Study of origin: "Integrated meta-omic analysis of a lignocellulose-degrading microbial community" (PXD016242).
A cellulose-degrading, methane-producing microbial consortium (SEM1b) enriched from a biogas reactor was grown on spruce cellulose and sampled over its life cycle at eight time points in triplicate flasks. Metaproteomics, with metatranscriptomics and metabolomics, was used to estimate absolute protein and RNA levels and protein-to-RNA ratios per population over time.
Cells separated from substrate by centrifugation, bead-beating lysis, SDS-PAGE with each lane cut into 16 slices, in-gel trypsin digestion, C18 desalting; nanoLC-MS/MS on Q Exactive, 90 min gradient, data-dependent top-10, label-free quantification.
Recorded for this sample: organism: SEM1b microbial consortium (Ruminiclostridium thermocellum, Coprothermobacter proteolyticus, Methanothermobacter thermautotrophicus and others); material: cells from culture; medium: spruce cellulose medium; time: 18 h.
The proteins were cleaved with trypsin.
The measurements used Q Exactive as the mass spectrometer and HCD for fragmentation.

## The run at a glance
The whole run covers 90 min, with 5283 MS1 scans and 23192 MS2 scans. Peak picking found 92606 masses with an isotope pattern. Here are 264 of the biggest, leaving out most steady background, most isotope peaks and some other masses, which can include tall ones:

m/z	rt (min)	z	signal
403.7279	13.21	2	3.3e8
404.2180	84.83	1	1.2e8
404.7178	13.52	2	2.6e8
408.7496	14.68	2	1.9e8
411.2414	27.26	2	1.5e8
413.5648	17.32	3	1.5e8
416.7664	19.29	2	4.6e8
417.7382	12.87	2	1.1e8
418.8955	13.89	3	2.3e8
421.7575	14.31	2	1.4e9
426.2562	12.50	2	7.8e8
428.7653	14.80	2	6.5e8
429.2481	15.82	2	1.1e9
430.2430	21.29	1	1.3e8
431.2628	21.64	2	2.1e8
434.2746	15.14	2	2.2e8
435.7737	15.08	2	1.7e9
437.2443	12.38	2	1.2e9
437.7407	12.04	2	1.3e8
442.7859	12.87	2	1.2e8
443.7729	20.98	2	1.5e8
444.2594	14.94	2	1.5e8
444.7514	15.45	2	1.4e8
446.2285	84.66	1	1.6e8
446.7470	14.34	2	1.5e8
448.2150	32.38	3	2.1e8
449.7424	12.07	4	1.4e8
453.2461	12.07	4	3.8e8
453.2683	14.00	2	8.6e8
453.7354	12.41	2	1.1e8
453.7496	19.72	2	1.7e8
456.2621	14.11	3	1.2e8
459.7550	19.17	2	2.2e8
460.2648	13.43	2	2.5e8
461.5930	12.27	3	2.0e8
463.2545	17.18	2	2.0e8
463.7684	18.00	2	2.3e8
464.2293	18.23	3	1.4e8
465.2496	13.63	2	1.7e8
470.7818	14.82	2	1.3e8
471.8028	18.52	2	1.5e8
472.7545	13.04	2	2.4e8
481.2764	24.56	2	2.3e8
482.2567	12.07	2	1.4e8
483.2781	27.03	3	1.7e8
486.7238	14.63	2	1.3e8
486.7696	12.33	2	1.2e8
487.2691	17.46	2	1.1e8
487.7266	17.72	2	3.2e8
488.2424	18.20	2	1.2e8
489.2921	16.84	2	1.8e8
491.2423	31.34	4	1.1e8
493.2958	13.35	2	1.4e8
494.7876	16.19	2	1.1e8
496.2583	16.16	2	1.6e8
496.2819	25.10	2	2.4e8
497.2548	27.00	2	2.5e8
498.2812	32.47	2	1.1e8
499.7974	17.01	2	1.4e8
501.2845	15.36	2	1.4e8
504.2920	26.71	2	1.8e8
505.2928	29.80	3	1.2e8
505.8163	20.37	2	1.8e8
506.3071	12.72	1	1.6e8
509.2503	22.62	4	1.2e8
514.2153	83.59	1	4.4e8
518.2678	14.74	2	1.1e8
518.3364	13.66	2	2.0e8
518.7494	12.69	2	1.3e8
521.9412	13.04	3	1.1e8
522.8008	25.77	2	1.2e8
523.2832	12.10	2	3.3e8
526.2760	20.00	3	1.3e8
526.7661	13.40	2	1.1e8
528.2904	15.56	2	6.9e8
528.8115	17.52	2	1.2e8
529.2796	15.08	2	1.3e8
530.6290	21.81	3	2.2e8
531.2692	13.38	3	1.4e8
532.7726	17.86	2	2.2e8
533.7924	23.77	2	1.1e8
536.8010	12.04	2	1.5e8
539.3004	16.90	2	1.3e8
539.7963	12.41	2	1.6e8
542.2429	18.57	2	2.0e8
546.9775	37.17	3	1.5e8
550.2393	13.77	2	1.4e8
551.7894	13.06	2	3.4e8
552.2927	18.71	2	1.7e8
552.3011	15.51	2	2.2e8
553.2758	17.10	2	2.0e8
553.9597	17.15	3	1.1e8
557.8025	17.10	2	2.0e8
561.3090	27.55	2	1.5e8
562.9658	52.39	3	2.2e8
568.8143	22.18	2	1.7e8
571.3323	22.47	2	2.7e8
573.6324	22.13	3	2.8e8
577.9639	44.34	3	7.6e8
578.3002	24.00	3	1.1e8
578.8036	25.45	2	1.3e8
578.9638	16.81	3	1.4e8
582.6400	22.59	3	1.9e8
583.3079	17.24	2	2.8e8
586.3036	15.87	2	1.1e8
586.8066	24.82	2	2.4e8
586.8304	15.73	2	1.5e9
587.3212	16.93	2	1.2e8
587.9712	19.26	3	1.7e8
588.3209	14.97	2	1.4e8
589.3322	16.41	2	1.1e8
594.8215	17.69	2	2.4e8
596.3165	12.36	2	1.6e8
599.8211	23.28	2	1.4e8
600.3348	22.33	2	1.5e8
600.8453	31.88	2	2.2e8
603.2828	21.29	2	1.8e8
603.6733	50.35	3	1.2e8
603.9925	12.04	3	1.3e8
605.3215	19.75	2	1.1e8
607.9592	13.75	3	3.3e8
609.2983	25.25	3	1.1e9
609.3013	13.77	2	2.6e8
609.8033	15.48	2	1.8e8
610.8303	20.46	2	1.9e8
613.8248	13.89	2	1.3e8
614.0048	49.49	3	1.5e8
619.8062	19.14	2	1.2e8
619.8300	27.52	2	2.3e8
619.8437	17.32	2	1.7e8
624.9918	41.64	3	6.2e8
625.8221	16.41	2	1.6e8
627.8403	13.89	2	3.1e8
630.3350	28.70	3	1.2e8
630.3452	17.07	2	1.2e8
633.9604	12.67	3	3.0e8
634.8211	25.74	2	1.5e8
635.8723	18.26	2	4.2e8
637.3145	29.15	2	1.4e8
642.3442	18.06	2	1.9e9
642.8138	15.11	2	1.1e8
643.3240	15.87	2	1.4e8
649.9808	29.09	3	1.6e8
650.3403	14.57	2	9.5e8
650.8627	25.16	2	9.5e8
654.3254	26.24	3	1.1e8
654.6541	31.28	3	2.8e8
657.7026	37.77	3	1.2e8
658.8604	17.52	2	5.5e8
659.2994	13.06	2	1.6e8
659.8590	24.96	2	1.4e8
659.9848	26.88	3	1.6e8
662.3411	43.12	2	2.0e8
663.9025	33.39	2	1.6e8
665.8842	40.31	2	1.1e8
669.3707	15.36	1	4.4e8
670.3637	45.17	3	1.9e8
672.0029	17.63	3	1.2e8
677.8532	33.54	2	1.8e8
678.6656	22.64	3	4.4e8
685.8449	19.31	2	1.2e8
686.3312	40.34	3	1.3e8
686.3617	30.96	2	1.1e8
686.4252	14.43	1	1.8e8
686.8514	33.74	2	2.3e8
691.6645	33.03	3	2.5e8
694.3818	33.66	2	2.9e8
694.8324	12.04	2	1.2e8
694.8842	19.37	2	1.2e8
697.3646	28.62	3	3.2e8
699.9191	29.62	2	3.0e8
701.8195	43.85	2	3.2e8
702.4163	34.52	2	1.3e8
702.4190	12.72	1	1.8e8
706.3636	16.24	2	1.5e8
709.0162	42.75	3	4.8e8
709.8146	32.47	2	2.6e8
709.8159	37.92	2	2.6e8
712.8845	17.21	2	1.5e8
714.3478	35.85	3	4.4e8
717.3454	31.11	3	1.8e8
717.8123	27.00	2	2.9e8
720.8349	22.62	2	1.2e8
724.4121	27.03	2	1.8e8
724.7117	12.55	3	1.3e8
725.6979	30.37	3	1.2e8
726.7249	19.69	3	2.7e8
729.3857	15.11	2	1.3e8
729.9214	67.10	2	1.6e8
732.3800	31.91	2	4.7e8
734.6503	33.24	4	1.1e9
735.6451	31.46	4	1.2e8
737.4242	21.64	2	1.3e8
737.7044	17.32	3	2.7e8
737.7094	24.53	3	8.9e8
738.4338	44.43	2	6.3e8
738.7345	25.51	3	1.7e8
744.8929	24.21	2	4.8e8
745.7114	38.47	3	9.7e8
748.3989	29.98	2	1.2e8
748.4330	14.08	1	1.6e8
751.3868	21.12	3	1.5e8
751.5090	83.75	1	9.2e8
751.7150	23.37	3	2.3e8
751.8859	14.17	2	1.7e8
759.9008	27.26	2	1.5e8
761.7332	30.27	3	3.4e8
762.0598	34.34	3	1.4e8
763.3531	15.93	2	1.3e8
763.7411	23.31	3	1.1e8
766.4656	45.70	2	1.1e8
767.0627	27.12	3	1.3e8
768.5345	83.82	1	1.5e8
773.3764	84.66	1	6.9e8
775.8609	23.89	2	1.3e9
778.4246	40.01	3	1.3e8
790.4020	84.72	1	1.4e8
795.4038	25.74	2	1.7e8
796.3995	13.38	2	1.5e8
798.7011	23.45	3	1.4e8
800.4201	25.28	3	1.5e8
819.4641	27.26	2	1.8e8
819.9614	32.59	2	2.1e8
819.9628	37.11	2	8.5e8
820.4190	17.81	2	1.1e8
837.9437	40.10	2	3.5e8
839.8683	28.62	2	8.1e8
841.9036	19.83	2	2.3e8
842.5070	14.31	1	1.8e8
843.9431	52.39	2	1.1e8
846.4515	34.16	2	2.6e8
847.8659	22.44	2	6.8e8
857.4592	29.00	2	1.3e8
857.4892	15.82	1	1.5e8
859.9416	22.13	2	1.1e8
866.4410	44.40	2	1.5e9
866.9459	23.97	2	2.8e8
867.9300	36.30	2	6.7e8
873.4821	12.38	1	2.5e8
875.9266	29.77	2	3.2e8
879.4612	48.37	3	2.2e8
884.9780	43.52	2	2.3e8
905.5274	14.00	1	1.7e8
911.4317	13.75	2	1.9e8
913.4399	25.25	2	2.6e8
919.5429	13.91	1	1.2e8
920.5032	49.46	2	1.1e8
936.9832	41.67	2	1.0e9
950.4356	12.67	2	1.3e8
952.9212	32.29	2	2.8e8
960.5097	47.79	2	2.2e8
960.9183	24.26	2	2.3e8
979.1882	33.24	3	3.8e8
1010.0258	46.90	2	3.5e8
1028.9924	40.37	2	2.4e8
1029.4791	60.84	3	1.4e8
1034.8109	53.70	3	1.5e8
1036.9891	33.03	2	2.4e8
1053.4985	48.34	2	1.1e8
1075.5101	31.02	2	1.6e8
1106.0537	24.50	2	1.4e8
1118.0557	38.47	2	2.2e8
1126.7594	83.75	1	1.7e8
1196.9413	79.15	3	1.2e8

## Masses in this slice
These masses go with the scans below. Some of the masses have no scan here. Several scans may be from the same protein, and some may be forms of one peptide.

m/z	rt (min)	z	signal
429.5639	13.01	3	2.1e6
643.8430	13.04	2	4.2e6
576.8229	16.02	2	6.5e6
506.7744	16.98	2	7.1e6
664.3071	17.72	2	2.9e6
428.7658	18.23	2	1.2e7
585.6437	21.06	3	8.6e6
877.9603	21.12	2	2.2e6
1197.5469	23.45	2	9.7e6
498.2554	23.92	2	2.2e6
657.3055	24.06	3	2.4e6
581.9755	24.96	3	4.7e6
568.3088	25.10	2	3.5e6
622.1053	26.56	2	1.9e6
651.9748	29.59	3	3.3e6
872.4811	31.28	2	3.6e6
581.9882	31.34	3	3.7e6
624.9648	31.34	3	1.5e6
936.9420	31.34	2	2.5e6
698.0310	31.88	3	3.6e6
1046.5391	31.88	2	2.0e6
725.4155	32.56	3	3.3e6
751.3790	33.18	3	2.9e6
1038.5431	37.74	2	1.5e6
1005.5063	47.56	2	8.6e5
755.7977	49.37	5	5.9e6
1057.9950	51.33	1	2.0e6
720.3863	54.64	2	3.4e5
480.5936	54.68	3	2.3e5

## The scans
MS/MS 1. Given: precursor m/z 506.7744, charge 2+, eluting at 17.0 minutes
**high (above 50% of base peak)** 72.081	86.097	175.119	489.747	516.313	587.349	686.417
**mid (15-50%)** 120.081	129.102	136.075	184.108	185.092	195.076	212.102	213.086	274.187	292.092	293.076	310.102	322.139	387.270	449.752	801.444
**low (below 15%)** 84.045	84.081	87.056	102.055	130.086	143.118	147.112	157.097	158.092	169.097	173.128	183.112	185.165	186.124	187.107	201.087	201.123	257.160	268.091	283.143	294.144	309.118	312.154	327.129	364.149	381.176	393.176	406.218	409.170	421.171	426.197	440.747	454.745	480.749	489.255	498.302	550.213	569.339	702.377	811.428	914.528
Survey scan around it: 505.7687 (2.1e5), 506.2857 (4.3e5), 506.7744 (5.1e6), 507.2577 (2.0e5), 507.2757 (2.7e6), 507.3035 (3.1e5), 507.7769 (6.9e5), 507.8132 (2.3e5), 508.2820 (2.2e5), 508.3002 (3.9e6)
ID: NPDVAELVR
Certainty: 0.99
Fragment annotation:
587.349 → y5
72.081 → imm V
686.417 → y6
516.313 → y4
175.119 → y1
86.097 → imm L/I
213.086 → int(PD)
212.102 → b2
449.752 → y8^2+
801.444 → y7
387.270 → y3
195.076 → b2-NH3
274.187 → y2
310.102 → b3-NH3
184.108 → a2
185.092 → int(PD-CO)
87.056 → a1
327.129 → b3
312.154 → int(PDV)
84.045 → imm E-H2O
102.055 → imm E
440.747 → y8-H2O^2+
257.160 → y2-NH3
426.197 → b4
309.118 → b3-H2O
498.302 → y4-H2O
201.087 → int(AE)
158.092 → y1-NH3
569.339 → y5-H2O
409.170 → b4-NH3

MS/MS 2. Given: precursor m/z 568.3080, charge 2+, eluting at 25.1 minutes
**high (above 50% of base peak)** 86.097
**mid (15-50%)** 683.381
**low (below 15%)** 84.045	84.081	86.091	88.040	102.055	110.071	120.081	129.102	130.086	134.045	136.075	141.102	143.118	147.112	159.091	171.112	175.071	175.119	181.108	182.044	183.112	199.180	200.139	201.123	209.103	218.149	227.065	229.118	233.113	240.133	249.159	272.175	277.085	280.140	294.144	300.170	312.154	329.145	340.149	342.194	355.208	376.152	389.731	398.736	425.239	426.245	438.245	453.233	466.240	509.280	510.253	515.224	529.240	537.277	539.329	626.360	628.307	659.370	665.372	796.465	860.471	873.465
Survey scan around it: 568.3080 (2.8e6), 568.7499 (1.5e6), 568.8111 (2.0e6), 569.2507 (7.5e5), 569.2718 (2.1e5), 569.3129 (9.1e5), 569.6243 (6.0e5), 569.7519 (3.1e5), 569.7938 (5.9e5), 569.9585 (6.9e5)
ID: (-17.03)-QDILGSIAHAK
Certainty: 0.99
Fragment annotation:
86.097 → imm L/I
683.381 → y7
312.154 → a3
355.208 → y3
426.245 → y4
796.465 → y8
110.071 → imm H
209.103 → int(AH)
340.149 → b3
626.360 → y6
129.102 → y1-H2O
147.112 → y1
218.149 → y2
84.081 → imm K-NH3
201.123 → y2-NH3
84.045 → a1
539.329 → y5
453.233 → b4
398.736 → y8^2+
425.239 → a4
130.086 → y1-NH3
665.372 → y7-H2O
88.040 → imm D
171.112 → int(LG)
143.118 → int(LG-CO)
200.139 → y2-H2O
510.253 → b5
227.065 → b2
280.140 → int(AHA)
389.731 → y8-H2O^2+
229.118 → int(DI)
181.108 → int(AH-CO)
342.194 → y7^2+

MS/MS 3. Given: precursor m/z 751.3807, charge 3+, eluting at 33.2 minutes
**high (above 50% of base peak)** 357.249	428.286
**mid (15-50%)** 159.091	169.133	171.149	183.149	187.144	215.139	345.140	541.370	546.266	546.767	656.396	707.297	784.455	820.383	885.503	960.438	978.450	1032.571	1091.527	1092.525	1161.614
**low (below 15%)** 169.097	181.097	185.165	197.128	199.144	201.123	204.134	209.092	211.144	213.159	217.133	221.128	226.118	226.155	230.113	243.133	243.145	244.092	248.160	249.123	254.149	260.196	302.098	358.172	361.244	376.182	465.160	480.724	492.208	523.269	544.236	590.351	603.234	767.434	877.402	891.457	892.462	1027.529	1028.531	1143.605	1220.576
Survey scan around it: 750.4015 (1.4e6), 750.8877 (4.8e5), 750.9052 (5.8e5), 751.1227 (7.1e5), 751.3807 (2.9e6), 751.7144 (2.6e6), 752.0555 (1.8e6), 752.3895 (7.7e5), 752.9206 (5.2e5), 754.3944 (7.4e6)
ID: NKDGEYLGTLEFTQN(+0.98)IAPIK
Certainty: 0.85
Alternative assignments: none of these (0.15)
Fragment annotation:
357.249 → y3
428.286 → y4
885.503 → y8
1032.571 → y9
546.767 → b10^2+ iso1
1161.614 → y10
656.396 → y6
546.266 → b10^2+
707.297 → b6
183.149 → int(PI-CO)
187.144 → int(TL-CO)
978.450 → b9
784.455 → y7
1092.525 → b10 iso1
960.438 → b9-H2O
1091.527 → b10
541.370 → y5
215.139 → int(TL)
820.383 → b7
345.140 → int(TQN(+0.98))
197.128 → int(TL-H2O)
211.144 → int(PI)
1220.576 → b11
243.133 → int(LE)
230.113 → int(TQ)
226.118 → b2-NH3
249.123 → int(FT)
877.402 → b8
544.236 → b5
243.145 → b2
302.098 → int(DGE)
260.196 → y2
767.434 → y7-NH3
1143.605 → y10-H2O
492.208 → int(FTQN(+0.98))
244.092 → int(QN(+0.98))
358.172 → b3
221.128 → int(FT-CO)
480.724 → b9-H2O^2+
169.097 → int(AP)
465.160 → int(DGEY)

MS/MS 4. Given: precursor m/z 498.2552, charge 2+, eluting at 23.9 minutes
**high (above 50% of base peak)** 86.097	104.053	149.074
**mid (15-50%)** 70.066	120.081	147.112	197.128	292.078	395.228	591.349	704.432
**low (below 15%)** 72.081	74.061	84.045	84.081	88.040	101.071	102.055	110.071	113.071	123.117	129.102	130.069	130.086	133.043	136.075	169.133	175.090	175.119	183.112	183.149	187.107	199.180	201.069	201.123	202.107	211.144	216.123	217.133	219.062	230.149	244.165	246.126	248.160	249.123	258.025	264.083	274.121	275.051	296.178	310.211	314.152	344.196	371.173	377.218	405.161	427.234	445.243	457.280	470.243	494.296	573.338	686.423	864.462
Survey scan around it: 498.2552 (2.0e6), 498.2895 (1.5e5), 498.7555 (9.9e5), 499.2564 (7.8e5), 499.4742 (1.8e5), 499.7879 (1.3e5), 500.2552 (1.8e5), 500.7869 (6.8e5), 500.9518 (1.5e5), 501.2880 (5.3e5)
ID: MC(+57.02)LPVFTK
Certainty: 0.99
Fragment annotation:
104.053 → imm M
86.097 → imm L/I
591.349 → y5
292.078 → b2
395.228 → y3
120.081 → imm F
197.128 → int(PV)
704.432 → y6
147.112 → y1
70.066 → imm P
72.081 → imm V
246.126 → int(C(+57.02)L-CO)
129.102 → y1-H2O
248.160 → y2
344.196 → int(PVF)
264.083 → a2
84.081 → imm K-NH3
169.133 → int(PV-CO)
864.462 → y7
130.086 → y1-NH3
274.121 → int(C(+57.02)L)
445.243 → int(PVFT)
133.043 → imm C(cam)
211.144 → int(LP)
310.211 → int(LPV)
74.061 → imm T
405.161 → b3
457.280 → int(LPVF)
249.123 → int(FT)
494.296 → y4
230.149 → y2-H2O
573.338 → y5-H2O
296.178 → y5^2+
377.218 → y3-H2O
183.149 → int(LP-CO)
371.173 → int(C(+57.02)LP)
470.243 → int(C(+57.02)LPV)
686.423 → y6-H2O

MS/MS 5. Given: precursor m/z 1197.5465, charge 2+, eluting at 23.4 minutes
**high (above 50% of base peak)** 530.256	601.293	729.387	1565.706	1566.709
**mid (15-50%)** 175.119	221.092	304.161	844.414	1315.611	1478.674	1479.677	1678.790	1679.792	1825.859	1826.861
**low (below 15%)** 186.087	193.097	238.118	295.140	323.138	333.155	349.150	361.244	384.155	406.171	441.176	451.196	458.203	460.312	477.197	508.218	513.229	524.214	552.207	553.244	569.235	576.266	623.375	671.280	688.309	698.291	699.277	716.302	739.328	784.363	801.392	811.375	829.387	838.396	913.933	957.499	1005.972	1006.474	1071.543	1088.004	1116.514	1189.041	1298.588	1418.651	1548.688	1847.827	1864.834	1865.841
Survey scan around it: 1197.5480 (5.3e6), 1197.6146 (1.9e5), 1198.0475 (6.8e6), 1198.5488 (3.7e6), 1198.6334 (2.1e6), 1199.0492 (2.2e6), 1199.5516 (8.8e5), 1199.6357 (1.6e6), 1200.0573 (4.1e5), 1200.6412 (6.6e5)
ID: no reliable match

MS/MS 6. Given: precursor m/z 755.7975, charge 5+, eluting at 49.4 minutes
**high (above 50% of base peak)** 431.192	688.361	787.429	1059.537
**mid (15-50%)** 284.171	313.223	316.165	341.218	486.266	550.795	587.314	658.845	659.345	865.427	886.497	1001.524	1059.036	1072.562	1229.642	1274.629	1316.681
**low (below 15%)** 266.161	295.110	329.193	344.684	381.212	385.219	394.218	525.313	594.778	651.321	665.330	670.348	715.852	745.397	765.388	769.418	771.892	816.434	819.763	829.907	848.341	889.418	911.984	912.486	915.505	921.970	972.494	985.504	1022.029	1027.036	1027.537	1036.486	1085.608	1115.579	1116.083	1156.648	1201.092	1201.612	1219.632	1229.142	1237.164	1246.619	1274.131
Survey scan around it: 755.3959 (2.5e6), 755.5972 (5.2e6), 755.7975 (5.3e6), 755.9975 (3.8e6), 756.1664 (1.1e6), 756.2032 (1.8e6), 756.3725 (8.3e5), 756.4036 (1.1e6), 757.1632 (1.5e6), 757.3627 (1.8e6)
ID: unidentified

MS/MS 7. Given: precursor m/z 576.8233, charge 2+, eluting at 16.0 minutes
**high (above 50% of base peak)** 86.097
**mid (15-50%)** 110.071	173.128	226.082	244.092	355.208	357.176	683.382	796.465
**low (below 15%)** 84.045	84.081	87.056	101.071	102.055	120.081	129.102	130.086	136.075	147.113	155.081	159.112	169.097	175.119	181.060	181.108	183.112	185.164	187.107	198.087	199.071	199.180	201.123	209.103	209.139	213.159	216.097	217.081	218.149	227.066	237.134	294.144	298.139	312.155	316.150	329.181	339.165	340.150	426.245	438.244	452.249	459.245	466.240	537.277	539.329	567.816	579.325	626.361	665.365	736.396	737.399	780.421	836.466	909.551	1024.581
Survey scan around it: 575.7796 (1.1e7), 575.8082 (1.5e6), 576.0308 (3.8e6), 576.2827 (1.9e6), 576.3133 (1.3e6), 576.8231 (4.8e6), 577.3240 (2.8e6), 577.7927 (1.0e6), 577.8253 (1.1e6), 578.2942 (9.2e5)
Against scan 2, this peptide measures about 17.03 Da heavier. The peaks in common include scan 2's y1, y2, y3, y4, y5, y6, y7 and y8. Shifted by that mass: that scan's b2 to 244.092, b3 to 357.176.
ID: QDILGSIAHAK
Certainty: 0.99
Fragment annotation:
86.097 → imm L/I
110.071 → imm H
683.382 → y7
244.092 → b2
796.465 → y8
226.082 → b2-H2O
357.176 → b3
355.208 → y3
129.102 → y1-H2O
209.103 → int(AH)
84.045 → imm Q-NH3
101.071 → a1
426.245 → y4
567.816 → prec-H2O^2+
147.113 → y1
339.165 → b3-H2O
201.123 → y2-NH3
227.066 → b2-NH3
218.149 → y2
84.081 → imm K-NH3
130.086 → y1-NH3
216.097 → a2
909.551 → y9
340.150 → b3-NH3
780.421 → b8-H2O
626.361 → y6
459.245 → b9-H2O^2+
539.329 → y5
665.365 → y7-H2O
329.181 → a3
181.108 → int(AH-CO)
1024.581 → y10
452.249 → b4-H2O

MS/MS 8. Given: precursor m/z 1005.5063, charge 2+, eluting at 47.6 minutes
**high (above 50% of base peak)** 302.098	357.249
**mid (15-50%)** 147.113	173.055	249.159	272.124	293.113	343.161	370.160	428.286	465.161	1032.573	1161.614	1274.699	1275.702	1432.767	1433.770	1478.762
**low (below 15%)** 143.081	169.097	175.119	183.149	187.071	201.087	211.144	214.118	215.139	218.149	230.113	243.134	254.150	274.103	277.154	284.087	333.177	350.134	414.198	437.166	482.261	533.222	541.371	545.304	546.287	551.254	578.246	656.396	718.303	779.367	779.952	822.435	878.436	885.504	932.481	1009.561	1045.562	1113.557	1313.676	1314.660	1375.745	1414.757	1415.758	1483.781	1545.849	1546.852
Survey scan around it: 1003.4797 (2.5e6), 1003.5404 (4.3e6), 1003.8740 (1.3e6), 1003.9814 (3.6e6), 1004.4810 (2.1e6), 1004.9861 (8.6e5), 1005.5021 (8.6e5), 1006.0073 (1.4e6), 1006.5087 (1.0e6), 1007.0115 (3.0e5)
Compared with scan 3, the neutral mass is about 242.12 Da lighter. Recurring here: that scan's y3, y4, y5, y6, y8, y9 and y10.
ID: DGEYLGTLEFTQN(+0.98)IAPIK
Certainty: 0.95
Fragment annotation:
302.098 → b3
357.249 → y3
428.286 → y4
1433.770 → y13 iso1
1432.767 → y13
465.161 → b4
1161.614 → y10
173.055 → b2
249.159 → int(YL-CO)
1032.573 → y9
1275.702 → y11 iso1
293.113 → int(EY)
147.113 → y1
1274.699 → y11
885.504 → y8
183.149 → int(PI-CO)
541.371 → y5
284.087 → b3-H2O
211.144 → int(PI)
274.103 → a3
350.134 → int(GEY)
656.396 → y6
1375.745 → y12
1546.852 → y14 iso1
187.071 → int(GE)
277.154 → int(YL)
1415.758 → y13-H2O iso1
243.134 → int(LE)
1545.849 → y14
437.166 → a4
169.097 → int(AP)
230.113 → int(TQ)
578.246 → b5
1414.757 → y13-H2O
215.139 → int(TL)
718.303 → b7-H2O

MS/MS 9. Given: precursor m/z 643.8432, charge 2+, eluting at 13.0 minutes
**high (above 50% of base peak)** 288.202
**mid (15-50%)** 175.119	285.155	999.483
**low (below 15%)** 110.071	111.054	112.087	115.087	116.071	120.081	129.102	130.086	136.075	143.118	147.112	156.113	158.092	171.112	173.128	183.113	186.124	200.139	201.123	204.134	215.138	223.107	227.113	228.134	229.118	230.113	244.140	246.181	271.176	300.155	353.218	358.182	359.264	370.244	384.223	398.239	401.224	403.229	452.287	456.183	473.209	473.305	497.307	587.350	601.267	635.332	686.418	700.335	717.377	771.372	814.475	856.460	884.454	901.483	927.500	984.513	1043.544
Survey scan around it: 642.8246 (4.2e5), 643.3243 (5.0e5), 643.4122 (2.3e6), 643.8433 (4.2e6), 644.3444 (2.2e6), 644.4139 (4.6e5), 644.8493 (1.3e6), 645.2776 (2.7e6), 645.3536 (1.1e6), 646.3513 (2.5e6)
ID: SRNDQVALDIR
Certainty: 0.99
Fragment annotation:
288.202 → y2
999.483 → b9
175.119 → y1
473.209 → b4
227.113 → b2-NH3
814.475 → y7
271.176 → y2-NH3
201.123 → int(LD-CO)
228.134 → int(QV)
587.350 → y5
200.139 → int(QV-CO)
158.092 → y1-NH3
171.112 → int(VA)
229.118 → int(LD)
771.372 → b7
244.140 → b2
143.118 → int(VA-CO)
1043.544 → y9
686.418 → y6
700.335 → b6
884.454 → b8
601.267 → b5
112.087 → imm R-NH3
635.332 → prec-NH3^2+
300.155 → int(ALD)
456.183 → b4-NH3
856.460 → a8
403.229 → y3
358.182 → b3

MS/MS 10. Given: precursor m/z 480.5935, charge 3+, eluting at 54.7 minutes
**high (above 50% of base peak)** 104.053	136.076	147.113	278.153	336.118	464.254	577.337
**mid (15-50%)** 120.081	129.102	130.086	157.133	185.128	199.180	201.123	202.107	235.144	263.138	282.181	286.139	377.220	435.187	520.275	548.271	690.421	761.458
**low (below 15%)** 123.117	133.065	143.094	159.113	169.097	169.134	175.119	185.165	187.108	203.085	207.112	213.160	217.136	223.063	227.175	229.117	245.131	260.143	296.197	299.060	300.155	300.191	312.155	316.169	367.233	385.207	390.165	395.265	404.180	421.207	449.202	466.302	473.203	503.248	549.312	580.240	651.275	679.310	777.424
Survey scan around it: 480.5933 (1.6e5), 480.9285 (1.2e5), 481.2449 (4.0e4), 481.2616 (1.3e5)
ID: VYGDLMALLSVMK
Certainty: 0.99
Fragment annotation:
136.076 → imm Y
104.053 → imm M
278.153 → y2
577.337 → y5
147.113 → y1
464.254 → y4
336.118 → int(YGD)
129.102 → y1-H2O
235.144 → a2
761.458 → y7
157.133 → int(AL-CO)
690.421 → y6
435.187 → b4
130.086 → y1-NH3
185.128 → int(AL)
282.181 → int(LSV-H2O)
201.123 → int(LS)
199.180 → int(LL-CO)
286.139 → int(GDL)
263.138 → b2
548.271 → b5
377.220 → y3
520.275 → a5
449.202 → int(YGDL)
187.108 → int(SV)
300.191 → int(LSV)
227.175 → int(LL)
316.169 → int(LMA)
245.131 → b2-H2O
260.143 → y2-H2O
159.113 → int(SV-CO)
679.310 → b6
169.097 → int(SV-H2O)
229.117 → int(DL)
203.085 → int(MA)

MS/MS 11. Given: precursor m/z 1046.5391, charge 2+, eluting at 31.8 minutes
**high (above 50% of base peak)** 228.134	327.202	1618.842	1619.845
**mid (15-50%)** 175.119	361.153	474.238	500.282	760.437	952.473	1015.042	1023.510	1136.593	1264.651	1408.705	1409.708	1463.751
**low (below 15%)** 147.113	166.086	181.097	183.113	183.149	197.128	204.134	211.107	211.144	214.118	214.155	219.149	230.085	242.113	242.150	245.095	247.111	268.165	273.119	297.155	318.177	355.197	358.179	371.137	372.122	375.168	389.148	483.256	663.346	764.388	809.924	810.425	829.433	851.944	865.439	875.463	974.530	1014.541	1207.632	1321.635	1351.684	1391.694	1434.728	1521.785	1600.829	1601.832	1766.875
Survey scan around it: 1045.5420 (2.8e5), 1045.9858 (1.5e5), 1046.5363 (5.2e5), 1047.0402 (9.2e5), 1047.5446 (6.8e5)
ID: INVM(+15.99)PLGSGALASTTYPLDR
Certainty: 0.99
Fragment annotation:
1619.845 → y16 iso1
1618.842 → y16
228.134 → b2
327.202 → b3
500.282 → y4
1409.708 → y14 iso1
1408.705 → y14
175.119 → y1
1023.510 → y9
474.238 → b4
952.473 → y8
1264.651 → y12
1015.042 → prec-CH4SO^2+ iso1
361.153 → int(NVM(+15.99))
1136.593 → y10
1351.684 → y13
810.425 → y16^2+ iso1
247.111 → int(VM(+15.99))
483.256 → y4-NH3
183.149 → int(PL-CO)
663.346 → y5
809.924 → y16^2+
865.439 → y7
1601.832 → y16-H2O iso1
245.095 → int(M(+15.99)P)
1521.785 → y15
358.179 → int(M(+15.99)PL)
1014.541 → prec-CH4SO^2+
1207.632 → y11
764.388 → y6
214.118 → int(NV)
211.144 → int(PL)
242.150 → int(GAL)
1600.829 → y16-H2O
268.165 → int(PLG)
211.107 → b2-NH3
355.197 → int(PLGS)
273.119 → y2-NH3

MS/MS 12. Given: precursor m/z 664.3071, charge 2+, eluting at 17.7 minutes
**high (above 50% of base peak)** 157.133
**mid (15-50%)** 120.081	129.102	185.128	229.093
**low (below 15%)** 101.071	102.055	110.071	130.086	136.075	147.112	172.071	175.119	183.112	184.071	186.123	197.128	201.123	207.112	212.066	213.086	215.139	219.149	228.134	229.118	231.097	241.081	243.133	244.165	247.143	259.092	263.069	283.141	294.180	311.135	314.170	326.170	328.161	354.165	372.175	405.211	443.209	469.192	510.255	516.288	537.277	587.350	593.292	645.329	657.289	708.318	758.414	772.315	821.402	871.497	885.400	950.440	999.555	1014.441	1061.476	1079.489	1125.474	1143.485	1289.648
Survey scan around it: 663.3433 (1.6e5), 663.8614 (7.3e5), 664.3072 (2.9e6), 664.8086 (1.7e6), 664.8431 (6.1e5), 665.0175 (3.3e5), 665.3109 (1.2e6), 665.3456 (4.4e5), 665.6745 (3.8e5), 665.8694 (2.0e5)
ID: AIEELDM(+15.99)SEFK
Certainty: 0.99
Fragment annotation:
157.133 → a2
185.128 → b2
129.102 → y1-H2O
120.081 → imm F
294.180 → y2
772.315 → y6
147.112 → y1
1079.489 → y9-CH4SO
259.092 → int(EE)
1143.485 → y9
102.055 → imm E
708.318 → y6-CH4SO
885.400 → y7
510.255 → y4
657.289 → y5
130.086 → y1-NH3
821.402 → y7-CH4SO
1014.441 → y8
314.170 → b3
215.139 → int(IE-CO)
241.081 → int(EE-H2O)
243.133 → int(IE)
950.440 → y8-CH4SO
231.097 → int(EE-CO)
229.118 → int(LD)
593.292 → y5-CH4SO
443.209 → b4
201.123 → int(LD-CO)
263.069 → int(DM(+15.99))
1125.474 → y9-H2O
405.211 → y3-H2O
372.175 → int(IEE)
354.165 → int(IEE-H2O)

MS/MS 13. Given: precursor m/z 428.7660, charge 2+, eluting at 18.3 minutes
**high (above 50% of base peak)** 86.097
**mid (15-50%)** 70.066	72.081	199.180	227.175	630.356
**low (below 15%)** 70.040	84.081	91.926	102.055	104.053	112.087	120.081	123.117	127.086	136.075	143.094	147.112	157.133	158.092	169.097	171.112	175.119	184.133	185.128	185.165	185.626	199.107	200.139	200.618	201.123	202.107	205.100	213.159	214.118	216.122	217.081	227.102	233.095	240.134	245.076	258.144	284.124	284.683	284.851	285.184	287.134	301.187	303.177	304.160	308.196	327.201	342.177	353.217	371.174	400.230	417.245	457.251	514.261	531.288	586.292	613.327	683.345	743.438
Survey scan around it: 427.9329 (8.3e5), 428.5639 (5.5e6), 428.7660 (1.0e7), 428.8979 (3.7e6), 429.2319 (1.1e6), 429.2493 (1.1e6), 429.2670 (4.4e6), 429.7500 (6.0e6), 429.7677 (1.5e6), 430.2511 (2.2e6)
ID: LLVNLER
Certainty: 0.99
Fragment annotation:
86.097 → imm L/I
199.180 → a2
630.356 → y5
72.081 → imm V
227.175 → b2
531.288 → y4
175.119 → y1
743.438 → y6
214.118 → int(VN)
185.165 → int(LV-CO)
514.261 → y4-NH3
417.245 → y3
102.055 → imm E
327.201 → int(LVN)
158.092 → y1-NH3
304.160 → y2
287.134 → y2-NH3
112.087 → imm R-NH3
213.159 → int(LV)
613.327 → y5-NH3
Probable co-eluting peptide: IGVTMVPEGPAGR [z=3] - b2 171.112, y3 303.177, y4 400.230, y5 457.251, y6 586.292, y7 683.345

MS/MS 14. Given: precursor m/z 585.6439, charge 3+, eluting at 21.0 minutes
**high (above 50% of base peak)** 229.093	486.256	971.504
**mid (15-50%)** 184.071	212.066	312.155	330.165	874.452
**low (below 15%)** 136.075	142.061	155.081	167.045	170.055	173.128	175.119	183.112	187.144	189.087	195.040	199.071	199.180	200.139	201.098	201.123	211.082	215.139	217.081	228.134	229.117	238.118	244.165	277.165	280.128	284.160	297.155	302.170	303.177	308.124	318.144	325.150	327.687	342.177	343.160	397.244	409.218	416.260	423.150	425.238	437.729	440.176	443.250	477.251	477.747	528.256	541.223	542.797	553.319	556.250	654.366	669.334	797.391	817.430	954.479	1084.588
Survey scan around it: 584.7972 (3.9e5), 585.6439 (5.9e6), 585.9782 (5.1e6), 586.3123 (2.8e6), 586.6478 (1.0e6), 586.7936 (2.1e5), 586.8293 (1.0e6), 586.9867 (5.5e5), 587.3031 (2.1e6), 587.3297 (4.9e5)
ID: NNIDTILPGYTHLQR
Certainty: 0.99
Fragment annotation:
971.504 → y8
486.256 → y8^2+
229.093 → b2
312.155 → int(IDT-H2O)
212.066 → b2-NH3
330.165 → int(IDT)
874.452 → y7
654.366 → y5
187.144 → int(TI-CO)
542.797 → y9^2+
1084.588 → y9
342.177 → b3
215.139 → int(TI)
553.319 → y4
217.081 → int(DT)
416.260 → y3
136.075 → imm Y
175.119 → y1
201.098 → a2
325.150 → b3-NH3
155.081 → int(PG)
303.177 → y2
437.729 → y7^2+
817.430 → y6
954.479 → y8-NH3
200.139 → int(NI-CO)
229.117 → int(ID)
443.250 → int(IDTI)
199.071 → int(DT-H2O)
477.251 → y8-H2O^2+
556.250 → int(PGYTH)
318.144 → int(PGY)
669.334 → int(PGYTHL)
277.165 → y4^2+
228.134 → int(NI)
440.176 → b4-NH3
211.082 → b2-H2O
477.747 → y8-NH3^2+
409.218 → y6^2+
189.087 → int(DT-CO)
541.223 → b5-NH3
327.687 → y5^2+
201.123 → int(ID-CO)
343.160 → int(NID)

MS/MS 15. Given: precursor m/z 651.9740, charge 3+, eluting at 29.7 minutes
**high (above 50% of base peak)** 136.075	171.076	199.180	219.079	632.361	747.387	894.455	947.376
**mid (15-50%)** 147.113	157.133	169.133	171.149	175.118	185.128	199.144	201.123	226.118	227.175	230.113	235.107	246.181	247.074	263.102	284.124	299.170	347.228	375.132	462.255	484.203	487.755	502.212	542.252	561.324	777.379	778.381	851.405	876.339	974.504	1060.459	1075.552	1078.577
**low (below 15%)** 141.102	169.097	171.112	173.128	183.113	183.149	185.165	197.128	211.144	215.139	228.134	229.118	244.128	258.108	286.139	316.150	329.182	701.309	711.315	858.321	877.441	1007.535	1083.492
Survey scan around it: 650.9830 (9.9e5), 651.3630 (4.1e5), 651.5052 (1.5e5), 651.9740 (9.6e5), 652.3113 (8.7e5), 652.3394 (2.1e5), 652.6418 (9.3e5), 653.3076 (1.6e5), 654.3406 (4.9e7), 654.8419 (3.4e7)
ID: DMQEDKEAIFDAVDTVK
Certainty: 0.99
Fragment annotation:
747.387 → y7
894.455 → y8
947.376 → b8
632.361 → y6
219.079 → a2
147.113 → y1
462.255 → y4
263.102 → int(FD)
876.339 → b7
157.133 → int(AI-CO)
561.324 → y5
347.228 → y3
235.107 → int(FD-CO)
1060.459 → b9
185.128 → int(AI)
247.074 → b2
201.123 → int(TV)
230.113 → int(QE-CO)
502.212 → int(EDKE)
1078.577 → y10
375.132 → b3
246.181 → y2
171.112 → int(AV)
858.321 → b7-H2O
316.150 → int(VDT)
329.182 → int(KEA)
286.139 → int(DAV)
1007.535 → y9
244.128 → int(DK)
183.113 → int(TV-H2O)
173.128 → int(TV-CO)
258.108 → int(QE)

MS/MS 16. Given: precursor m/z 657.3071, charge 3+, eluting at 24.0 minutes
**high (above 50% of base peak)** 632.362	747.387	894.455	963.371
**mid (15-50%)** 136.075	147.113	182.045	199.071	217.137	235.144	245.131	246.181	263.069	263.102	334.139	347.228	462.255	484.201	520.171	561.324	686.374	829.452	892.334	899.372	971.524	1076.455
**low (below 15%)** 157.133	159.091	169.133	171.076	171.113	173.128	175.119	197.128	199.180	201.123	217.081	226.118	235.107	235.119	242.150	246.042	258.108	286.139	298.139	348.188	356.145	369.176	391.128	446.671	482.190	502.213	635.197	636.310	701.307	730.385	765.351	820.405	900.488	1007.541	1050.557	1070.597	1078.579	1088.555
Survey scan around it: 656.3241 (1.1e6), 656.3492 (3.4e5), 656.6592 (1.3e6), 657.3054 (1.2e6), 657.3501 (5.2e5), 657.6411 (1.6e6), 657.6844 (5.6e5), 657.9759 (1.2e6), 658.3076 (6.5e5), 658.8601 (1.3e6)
Compared with scan 15, this peptide measures about 16.00 Da heavier. The peaks in common include that scan's y3, y4, y5, y6, y7, y8, y9 and y10. Moved by the same mass: that scan's b2 to 263.069, b3 to 391.128, b7 to 892.334, b8 to 963.371, b9 to 1076.455.
ID: DM(+15.99)QEDKEAIFDAVDTVK
Certainty: 0.99
Fragment annotation:
894.455 → y8
747.387 → y7
963.371 → b8
632.362 → y6
147.113 → y1
462.255 → y4
263.069 → b2
347.228 → y3
263.102 → int(FD)
561.324 → y5
892.334 → b7
199.071 → b2-CH4SO
334.139 → int(FDA)
246.181 → y2
1076.455 → b9
899.372 → b8-CH4SO
520.171 → b4
391.128 → b3
635.197 → b5
286.139 → int(DAV)
235.107 → int(FD-CO)
502.213 → int(EDKE)
482.190 → b8^2+
201.123 → int(TV)
171.113 → int(AV)
446.671 → b7^2+
258.108 → int(QE)
1007.541 → y9
217.081 → int(DT)
1078.579 → y10
173.128 → int(TV-CO)

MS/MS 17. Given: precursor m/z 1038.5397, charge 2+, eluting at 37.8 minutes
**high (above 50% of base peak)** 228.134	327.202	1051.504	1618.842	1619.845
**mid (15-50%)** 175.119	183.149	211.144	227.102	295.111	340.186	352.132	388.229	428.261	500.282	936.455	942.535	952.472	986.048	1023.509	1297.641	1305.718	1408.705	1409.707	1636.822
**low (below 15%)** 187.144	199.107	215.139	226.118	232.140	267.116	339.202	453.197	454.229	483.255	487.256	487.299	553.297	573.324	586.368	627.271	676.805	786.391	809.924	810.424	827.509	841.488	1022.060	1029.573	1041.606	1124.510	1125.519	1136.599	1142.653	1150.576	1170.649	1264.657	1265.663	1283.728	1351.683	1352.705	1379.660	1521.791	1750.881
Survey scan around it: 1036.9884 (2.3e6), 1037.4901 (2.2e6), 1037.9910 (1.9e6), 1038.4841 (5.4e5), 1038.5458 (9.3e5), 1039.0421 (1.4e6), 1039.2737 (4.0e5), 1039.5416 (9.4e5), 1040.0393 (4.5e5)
Against scan 11, the neutral mass is about 16.00 Da lighter. Shared peaks include that scan's y9, y10, y12, y13, y14, y15, y16 and y16^2+.
ID: INVMPLGSGALASTTYPLDR
Certainty: 0.99
Fragment annotation:
228.134 → b2
1619.845 → y16 iso1
327.202 → b3
1618.842 → y16
175.119 → y1
500.282 → y4
1409.707 → y14 iso1
1023.509 → y9
1408.705 → y14
952.472 → y8
810.424 → y16^2+ iso1
1265.663 → y12 iso1
1264.657 → y12
1136.599 → y10
1351.683 → y13
809.924 → y16^2+
483.255 → y4-NH3
453.197 → int(STTY)
1521.791 → y15

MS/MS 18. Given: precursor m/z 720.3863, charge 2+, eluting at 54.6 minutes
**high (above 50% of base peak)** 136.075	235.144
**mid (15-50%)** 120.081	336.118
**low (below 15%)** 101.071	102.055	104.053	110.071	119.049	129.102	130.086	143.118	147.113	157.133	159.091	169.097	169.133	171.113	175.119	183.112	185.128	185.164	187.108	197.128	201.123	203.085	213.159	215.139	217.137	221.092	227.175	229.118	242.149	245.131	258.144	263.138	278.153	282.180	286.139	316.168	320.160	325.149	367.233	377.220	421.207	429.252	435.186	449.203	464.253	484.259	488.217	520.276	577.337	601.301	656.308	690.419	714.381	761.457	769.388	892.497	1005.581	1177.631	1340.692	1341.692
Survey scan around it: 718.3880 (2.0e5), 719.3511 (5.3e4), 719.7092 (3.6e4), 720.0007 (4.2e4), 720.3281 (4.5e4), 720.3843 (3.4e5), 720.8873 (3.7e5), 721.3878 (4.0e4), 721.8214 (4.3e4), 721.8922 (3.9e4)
The same neutral mass as scan 10, in a different charge state and at about the same time. Shared peaks include scan 10's b4, y1, y2, y3, y4, y5, y6 and y7.
ID: VYGDLMALLSVMK
Certainty: 0.99
Fragment annotation:
136.075 → imm Y
235.144 → a2
336.118 → int(YGD)
464.253 → y4
263.138 → b2
1177.631 → y11
278.153 → y2
147.113 → y1
129.102 → y1-H2O
761.457 → y7
892.497 → y8
577.337 → y5
130.086 → y1-NH3
690.419 → y6
316.168 → int(LMA)
286.139 → int(GDL)
201.123 → int(LS)
185.128 → int(AL)
377.220 → y3
104.053 → imm M
435.186 → b4
157.133 → int(AL-CO)
1005.581 → y9
221.092 → int(YG)
320.160 → b3
229.118 → int(DL)
449.203 → int(YGDL)
1341.692 → y12 iso1
203.085 → int(MA)
245.131 → b2-H2O
169.097 → int(SV-H2O)
183.112 → int(LS-H2O)
1340.692 → y12
429.252 → int(LMAL)
227.175 → int(LL)
187.108 → int(SV)

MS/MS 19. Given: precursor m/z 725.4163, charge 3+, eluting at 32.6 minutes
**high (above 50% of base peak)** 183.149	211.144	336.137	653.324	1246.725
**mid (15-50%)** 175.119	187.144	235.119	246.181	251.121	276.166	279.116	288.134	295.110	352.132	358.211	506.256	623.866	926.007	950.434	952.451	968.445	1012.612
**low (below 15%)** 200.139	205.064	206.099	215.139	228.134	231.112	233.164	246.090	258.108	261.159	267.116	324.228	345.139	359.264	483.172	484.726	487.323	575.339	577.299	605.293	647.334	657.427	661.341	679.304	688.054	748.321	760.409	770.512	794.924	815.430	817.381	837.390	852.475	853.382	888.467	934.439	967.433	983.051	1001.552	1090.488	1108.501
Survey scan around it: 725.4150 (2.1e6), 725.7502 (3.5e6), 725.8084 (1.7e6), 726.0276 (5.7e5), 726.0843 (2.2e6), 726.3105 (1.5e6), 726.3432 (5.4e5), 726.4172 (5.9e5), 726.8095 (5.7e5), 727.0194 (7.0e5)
ID: LPIFSAEGIPHNQLAVQIVK
Certainty: 0.99
Fragment annotation:
183.149 → a2
211.144 → b2
1246.725 → y11
623.866 → y11^2+
926.007 → y17^2+
246.181 → y2
1012.612 → y9
358.211 → int(PIF)
324.228 → b3
345.139 → int(SAEG)
359.264 → y3
852.475 → y16^2+
657.427 → y6
661.341 → int(PHNQLA)
487.323 → y4
815.430 → b8
258.108 → int(AEG)
575.339 → y10^2+
770.512 → y7
794.924 → b15^2+

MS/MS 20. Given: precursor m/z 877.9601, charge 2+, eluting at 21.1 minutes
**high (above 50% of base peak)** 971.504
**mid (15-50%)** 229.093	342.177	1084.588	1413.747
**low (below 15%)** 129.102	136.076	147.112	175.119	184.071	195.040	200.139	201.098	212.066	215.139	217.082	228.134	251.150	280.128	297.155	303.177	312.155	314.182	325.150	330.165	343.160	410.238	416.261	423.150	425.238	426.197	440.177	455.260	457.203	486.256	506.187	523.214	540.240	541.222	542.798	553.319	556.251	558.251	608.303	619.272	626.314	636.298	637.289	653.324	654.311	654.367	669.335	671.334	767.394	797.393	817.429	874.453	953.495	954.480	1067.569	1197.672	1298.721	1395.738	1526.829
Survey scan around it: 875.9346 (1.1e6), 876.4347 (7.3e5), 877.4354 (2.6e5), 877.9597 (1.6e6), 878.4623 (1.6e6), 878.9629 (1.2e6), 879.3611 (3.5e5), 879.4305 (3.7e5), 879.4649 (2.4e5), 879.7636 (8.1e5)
The same neutral mass as scan 14, at another charge and at about the same time. Recurring here: that scan's y4, y5, y6, y7, y8, y8^2+, y9 and y9^2+.
ID: NNIDTILPGYTHLQR
Certainty: 0.99
Fragment annotation:
971.504 → y8
229.093 → b2
1084.588 → y9
342.177 → b3
1413.747 → y12
1298.721 → y11
212.066 → b2-NH3
1197.672 → y10
540.240 → b5-H2O
558.251 → b5
653.324 → b6-H2O
954.480 → y8-NH3
312.155 → int(IDT-H2O)
541.222 → b5-NH3
457.203 → b4
486.256 → y8^2+
325.150 → b3-NH3
330.165 → int(IDT)
874.453 → y7
654.311 → b6-NH3
671.334 → b6
175.119 → y1
440.177 → b4-NH3
201.098 → a2
228.134 → int(NI)
1526.829 → y13
654.367 → y5
553.319 → y4
314.182 → a3
669.335 → int(PGYTHL)
251.150 → int(HL)
303.177 → y2
200.139 → int(NI-CO)
542.798 → y9^2+
416.261 → y3
556.251 → int(PGYTH)
343.160 → int(NID)
817.429 → y6
1395.738 → y12-H2O
136.076 → imm Y
1067.569 → y9-NH3
953.495 → y8-H2O
217.082 → int(DT)
215.139 → int(TI)
767.394 → b7-NH3

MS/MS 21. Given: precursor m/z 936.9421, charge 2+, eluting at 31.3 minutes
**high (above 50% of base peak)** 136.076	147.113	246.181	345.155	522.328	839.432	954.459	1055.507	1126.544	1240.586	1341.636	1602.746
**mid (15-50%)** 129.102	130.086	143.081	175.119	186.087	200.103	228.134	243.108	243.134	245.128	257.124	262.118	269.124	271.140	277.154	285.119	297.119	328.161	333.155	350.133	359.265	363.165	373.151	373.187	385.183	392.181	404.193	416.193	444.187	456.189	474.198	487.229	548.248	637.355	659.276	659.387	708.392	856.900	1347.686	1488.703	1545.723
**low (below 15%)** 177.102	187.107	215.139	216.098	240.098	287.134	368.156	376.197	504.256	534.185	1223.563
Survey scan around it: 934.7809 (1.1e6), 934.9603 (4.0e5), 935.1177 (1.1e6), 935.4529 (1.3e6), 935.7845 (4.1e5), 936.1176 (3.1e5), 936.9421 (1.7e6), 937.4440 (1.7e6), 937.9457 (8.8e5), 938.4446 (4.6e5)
ID: AAQGGFTNATDMADYLVK
Certainty: 0.99
Fragment annotation:
1055.507 → y9
1341.636 → y12
522.328 → y4
1126.544 → y10
1240.586 → y11
1602.746 → y15
954.459 → y8
246.181 → y2
147.113 → y1
136.076 → imm Y
345.155 → int(FTN-H2O)
839.432 → y7
637.355 → y5
186.087 → int(QG)
359.265 → y3
143.081 → b2
129.102 → y1-H2O
708.392 → y6
200.103 → int(AQ)
271.140 → b3
1545.723 → y14
257.124 → int(AQG)
1488.703 → y13
130.086 → y1-NH3
269.124 → int(TNA-H2O)
243.108 → int(QGG)
385.183 → b5
328.161 → b4
262.118 → int(GGF)
856.900 → y16-H2O^2+
277.154 → int(YL)
392.181 → int(DYL)
363.165 → int(FTN)
350.133 → int(ADY)
216.098 → int(TN)
287.134 → int(TNA)
368.156 → b5-NH3
1223.563 → y11-NH3

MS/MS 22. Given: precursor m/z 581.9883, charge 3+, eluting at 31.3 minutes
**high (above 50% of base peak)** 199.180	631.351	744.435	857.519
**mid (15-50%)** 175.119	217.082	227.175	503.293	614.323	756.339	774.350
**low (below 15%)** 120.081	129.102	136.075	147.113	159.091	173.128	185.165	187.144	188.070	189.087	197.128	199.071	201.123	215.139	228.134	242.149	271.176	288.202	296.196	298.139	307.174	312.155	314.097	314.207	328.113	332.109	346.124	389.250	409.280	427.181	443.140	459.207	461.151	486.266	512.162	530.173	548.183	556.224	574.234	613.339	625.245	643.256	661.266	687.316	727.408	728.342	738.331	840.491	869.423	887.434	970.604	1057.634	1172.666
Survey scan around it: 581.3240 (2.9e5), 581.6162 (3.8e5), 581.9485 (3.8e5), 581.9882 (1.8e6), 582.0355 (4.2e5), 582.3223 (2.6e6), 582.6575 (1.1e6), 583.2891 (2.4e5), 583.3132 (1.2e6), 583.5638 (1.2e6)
ID: IISEEDSILIQNTLR
Certainty: 0.99
Fragment annotation:
631.351 → y5
744.435 → y6
199.180 → a2
857.519 → y7
503.293 → y4
175.119 → y1
217.082 → int(SE)
227.175 → b2
756.339 → b7-H2O
614.323 → y5-NH3
774.350 → b7
461.151 → int(SEED)
189.087 → int(SE-CO)
346.124 → int(SEE)
201.123 → int(IS)
869.423 → b8-H2O
288.202 → y2
389.250 → y3
314.097 → int(EDS-H2O)
613.339 → y5-H2O
307.174 → y5-H2O^2+
486.266 → y4-NH3
314.207 → b3
296.196 → b3-H2O
173.128 → int(IS-CO)
242.149 → int(IQ)
887.434 → b8
687.316 → b6
840.491 → y7-NH3
215.139 → int(TL)
1057.634 → y9
271.176 → y2-NH3
970.604 → y8
727.408 → y6-NH3
328.113 → int(SEE-H2O)
199.071 → int(SE-H2O)
332.109 → int(EDS)
459.207 → int(ISEE)
1172.666 → y10
197.128 → int(TL-H2O)
187.144 → int(TL-CO)

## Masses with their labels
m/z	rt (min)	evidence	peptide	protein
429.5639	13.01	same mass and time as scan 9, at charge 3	SRNDQVALDIR	argH
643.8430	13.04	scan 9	SRNDQVALDIR	argH
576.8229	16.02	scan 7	QDILGSIAHAK	argH
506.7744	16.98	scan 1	NPDVAELVR	argH
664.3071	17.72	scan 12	AIEELDM(+15.99)SEFK	argH
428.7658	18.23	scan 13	LLVNLER	argH
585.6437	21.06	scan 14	NNIDTILPGYTHLQR	argH
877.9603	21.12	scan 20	NNIDTILPGYTHLQR	argH
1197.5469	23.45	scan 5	no label	-
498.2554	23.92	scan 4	MC(+57.02)LPVFTK	argH
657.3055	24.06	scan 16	DM(+15.99)QEDKEAIFDAVDTVK	argH
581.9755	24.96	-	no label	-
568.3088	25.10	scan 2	(-17.03)-QDILGSIAHAK	argH
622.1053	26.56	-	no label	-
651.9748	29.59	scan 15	DMQEDKEAIFDAVDTVK	argH
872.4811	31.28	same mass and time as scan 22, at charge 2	IISEEDSILIQNTLR	argH
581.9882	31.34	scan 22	IISEEDSILIQNTLR	argH
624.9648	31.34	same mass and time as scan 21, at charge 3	AAQGGFTNATDMADYLVK	argH
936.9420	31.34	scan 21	AAQGGFTNATDMADYLVK	argH
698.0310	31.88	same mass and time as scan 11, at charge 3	INVM(+15.99)PLGSGALASTTYPLDR	argH
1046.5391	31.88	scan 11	INVM(+15.99)PLGSGALASTTYPLDR	argH
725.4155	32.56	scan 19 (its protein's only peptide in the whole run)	LPIFSAEGIPHNQLAVQIVK	atpB2 (rests on one peptide)
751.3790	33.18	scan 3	NKDGEYLGTLEFTQN(+0.98)IAPIK	PAC domain-containing protein (A0A1H2X6M1)
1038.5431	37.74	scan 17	INVMPLGSGALASTTYPLDR	argH
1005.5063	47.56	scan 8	DGEYLGTLEFTQN(+0.98)IAPIK	PAC domain-containing protein (A0A1H2X6M1)
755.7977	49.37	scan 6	no label	-
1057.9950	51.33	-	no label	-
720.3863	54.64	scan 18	VYGDLMALLSVMK	argH
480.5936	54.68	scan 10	VYGDLMALLSVMK	argH

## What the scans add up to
- Scans 1, 2, 4, 7, 9, 10, 11, 12, 13, 14, 15, 16, 17, 18, 20, 21 and 22: 12 peptides of Argininosuccinate lyase (argH, A3DBU0, Acetivibrio thermocellus). These scans cover residues 32-42, 49-63, 107-117, 130-136, 144-158, 189-208, 284-292, 298-310, 319-343, 358-375 and 400-410 of its 458 residues.
- Scans 3 and 8: 2 peptides of PAC domain-containing protein (SAMN05660923_01359, A0A1H2X6M1, Tepidimicrobium xylanilyticum). These scans cover residues 373-392 of its 404 residues.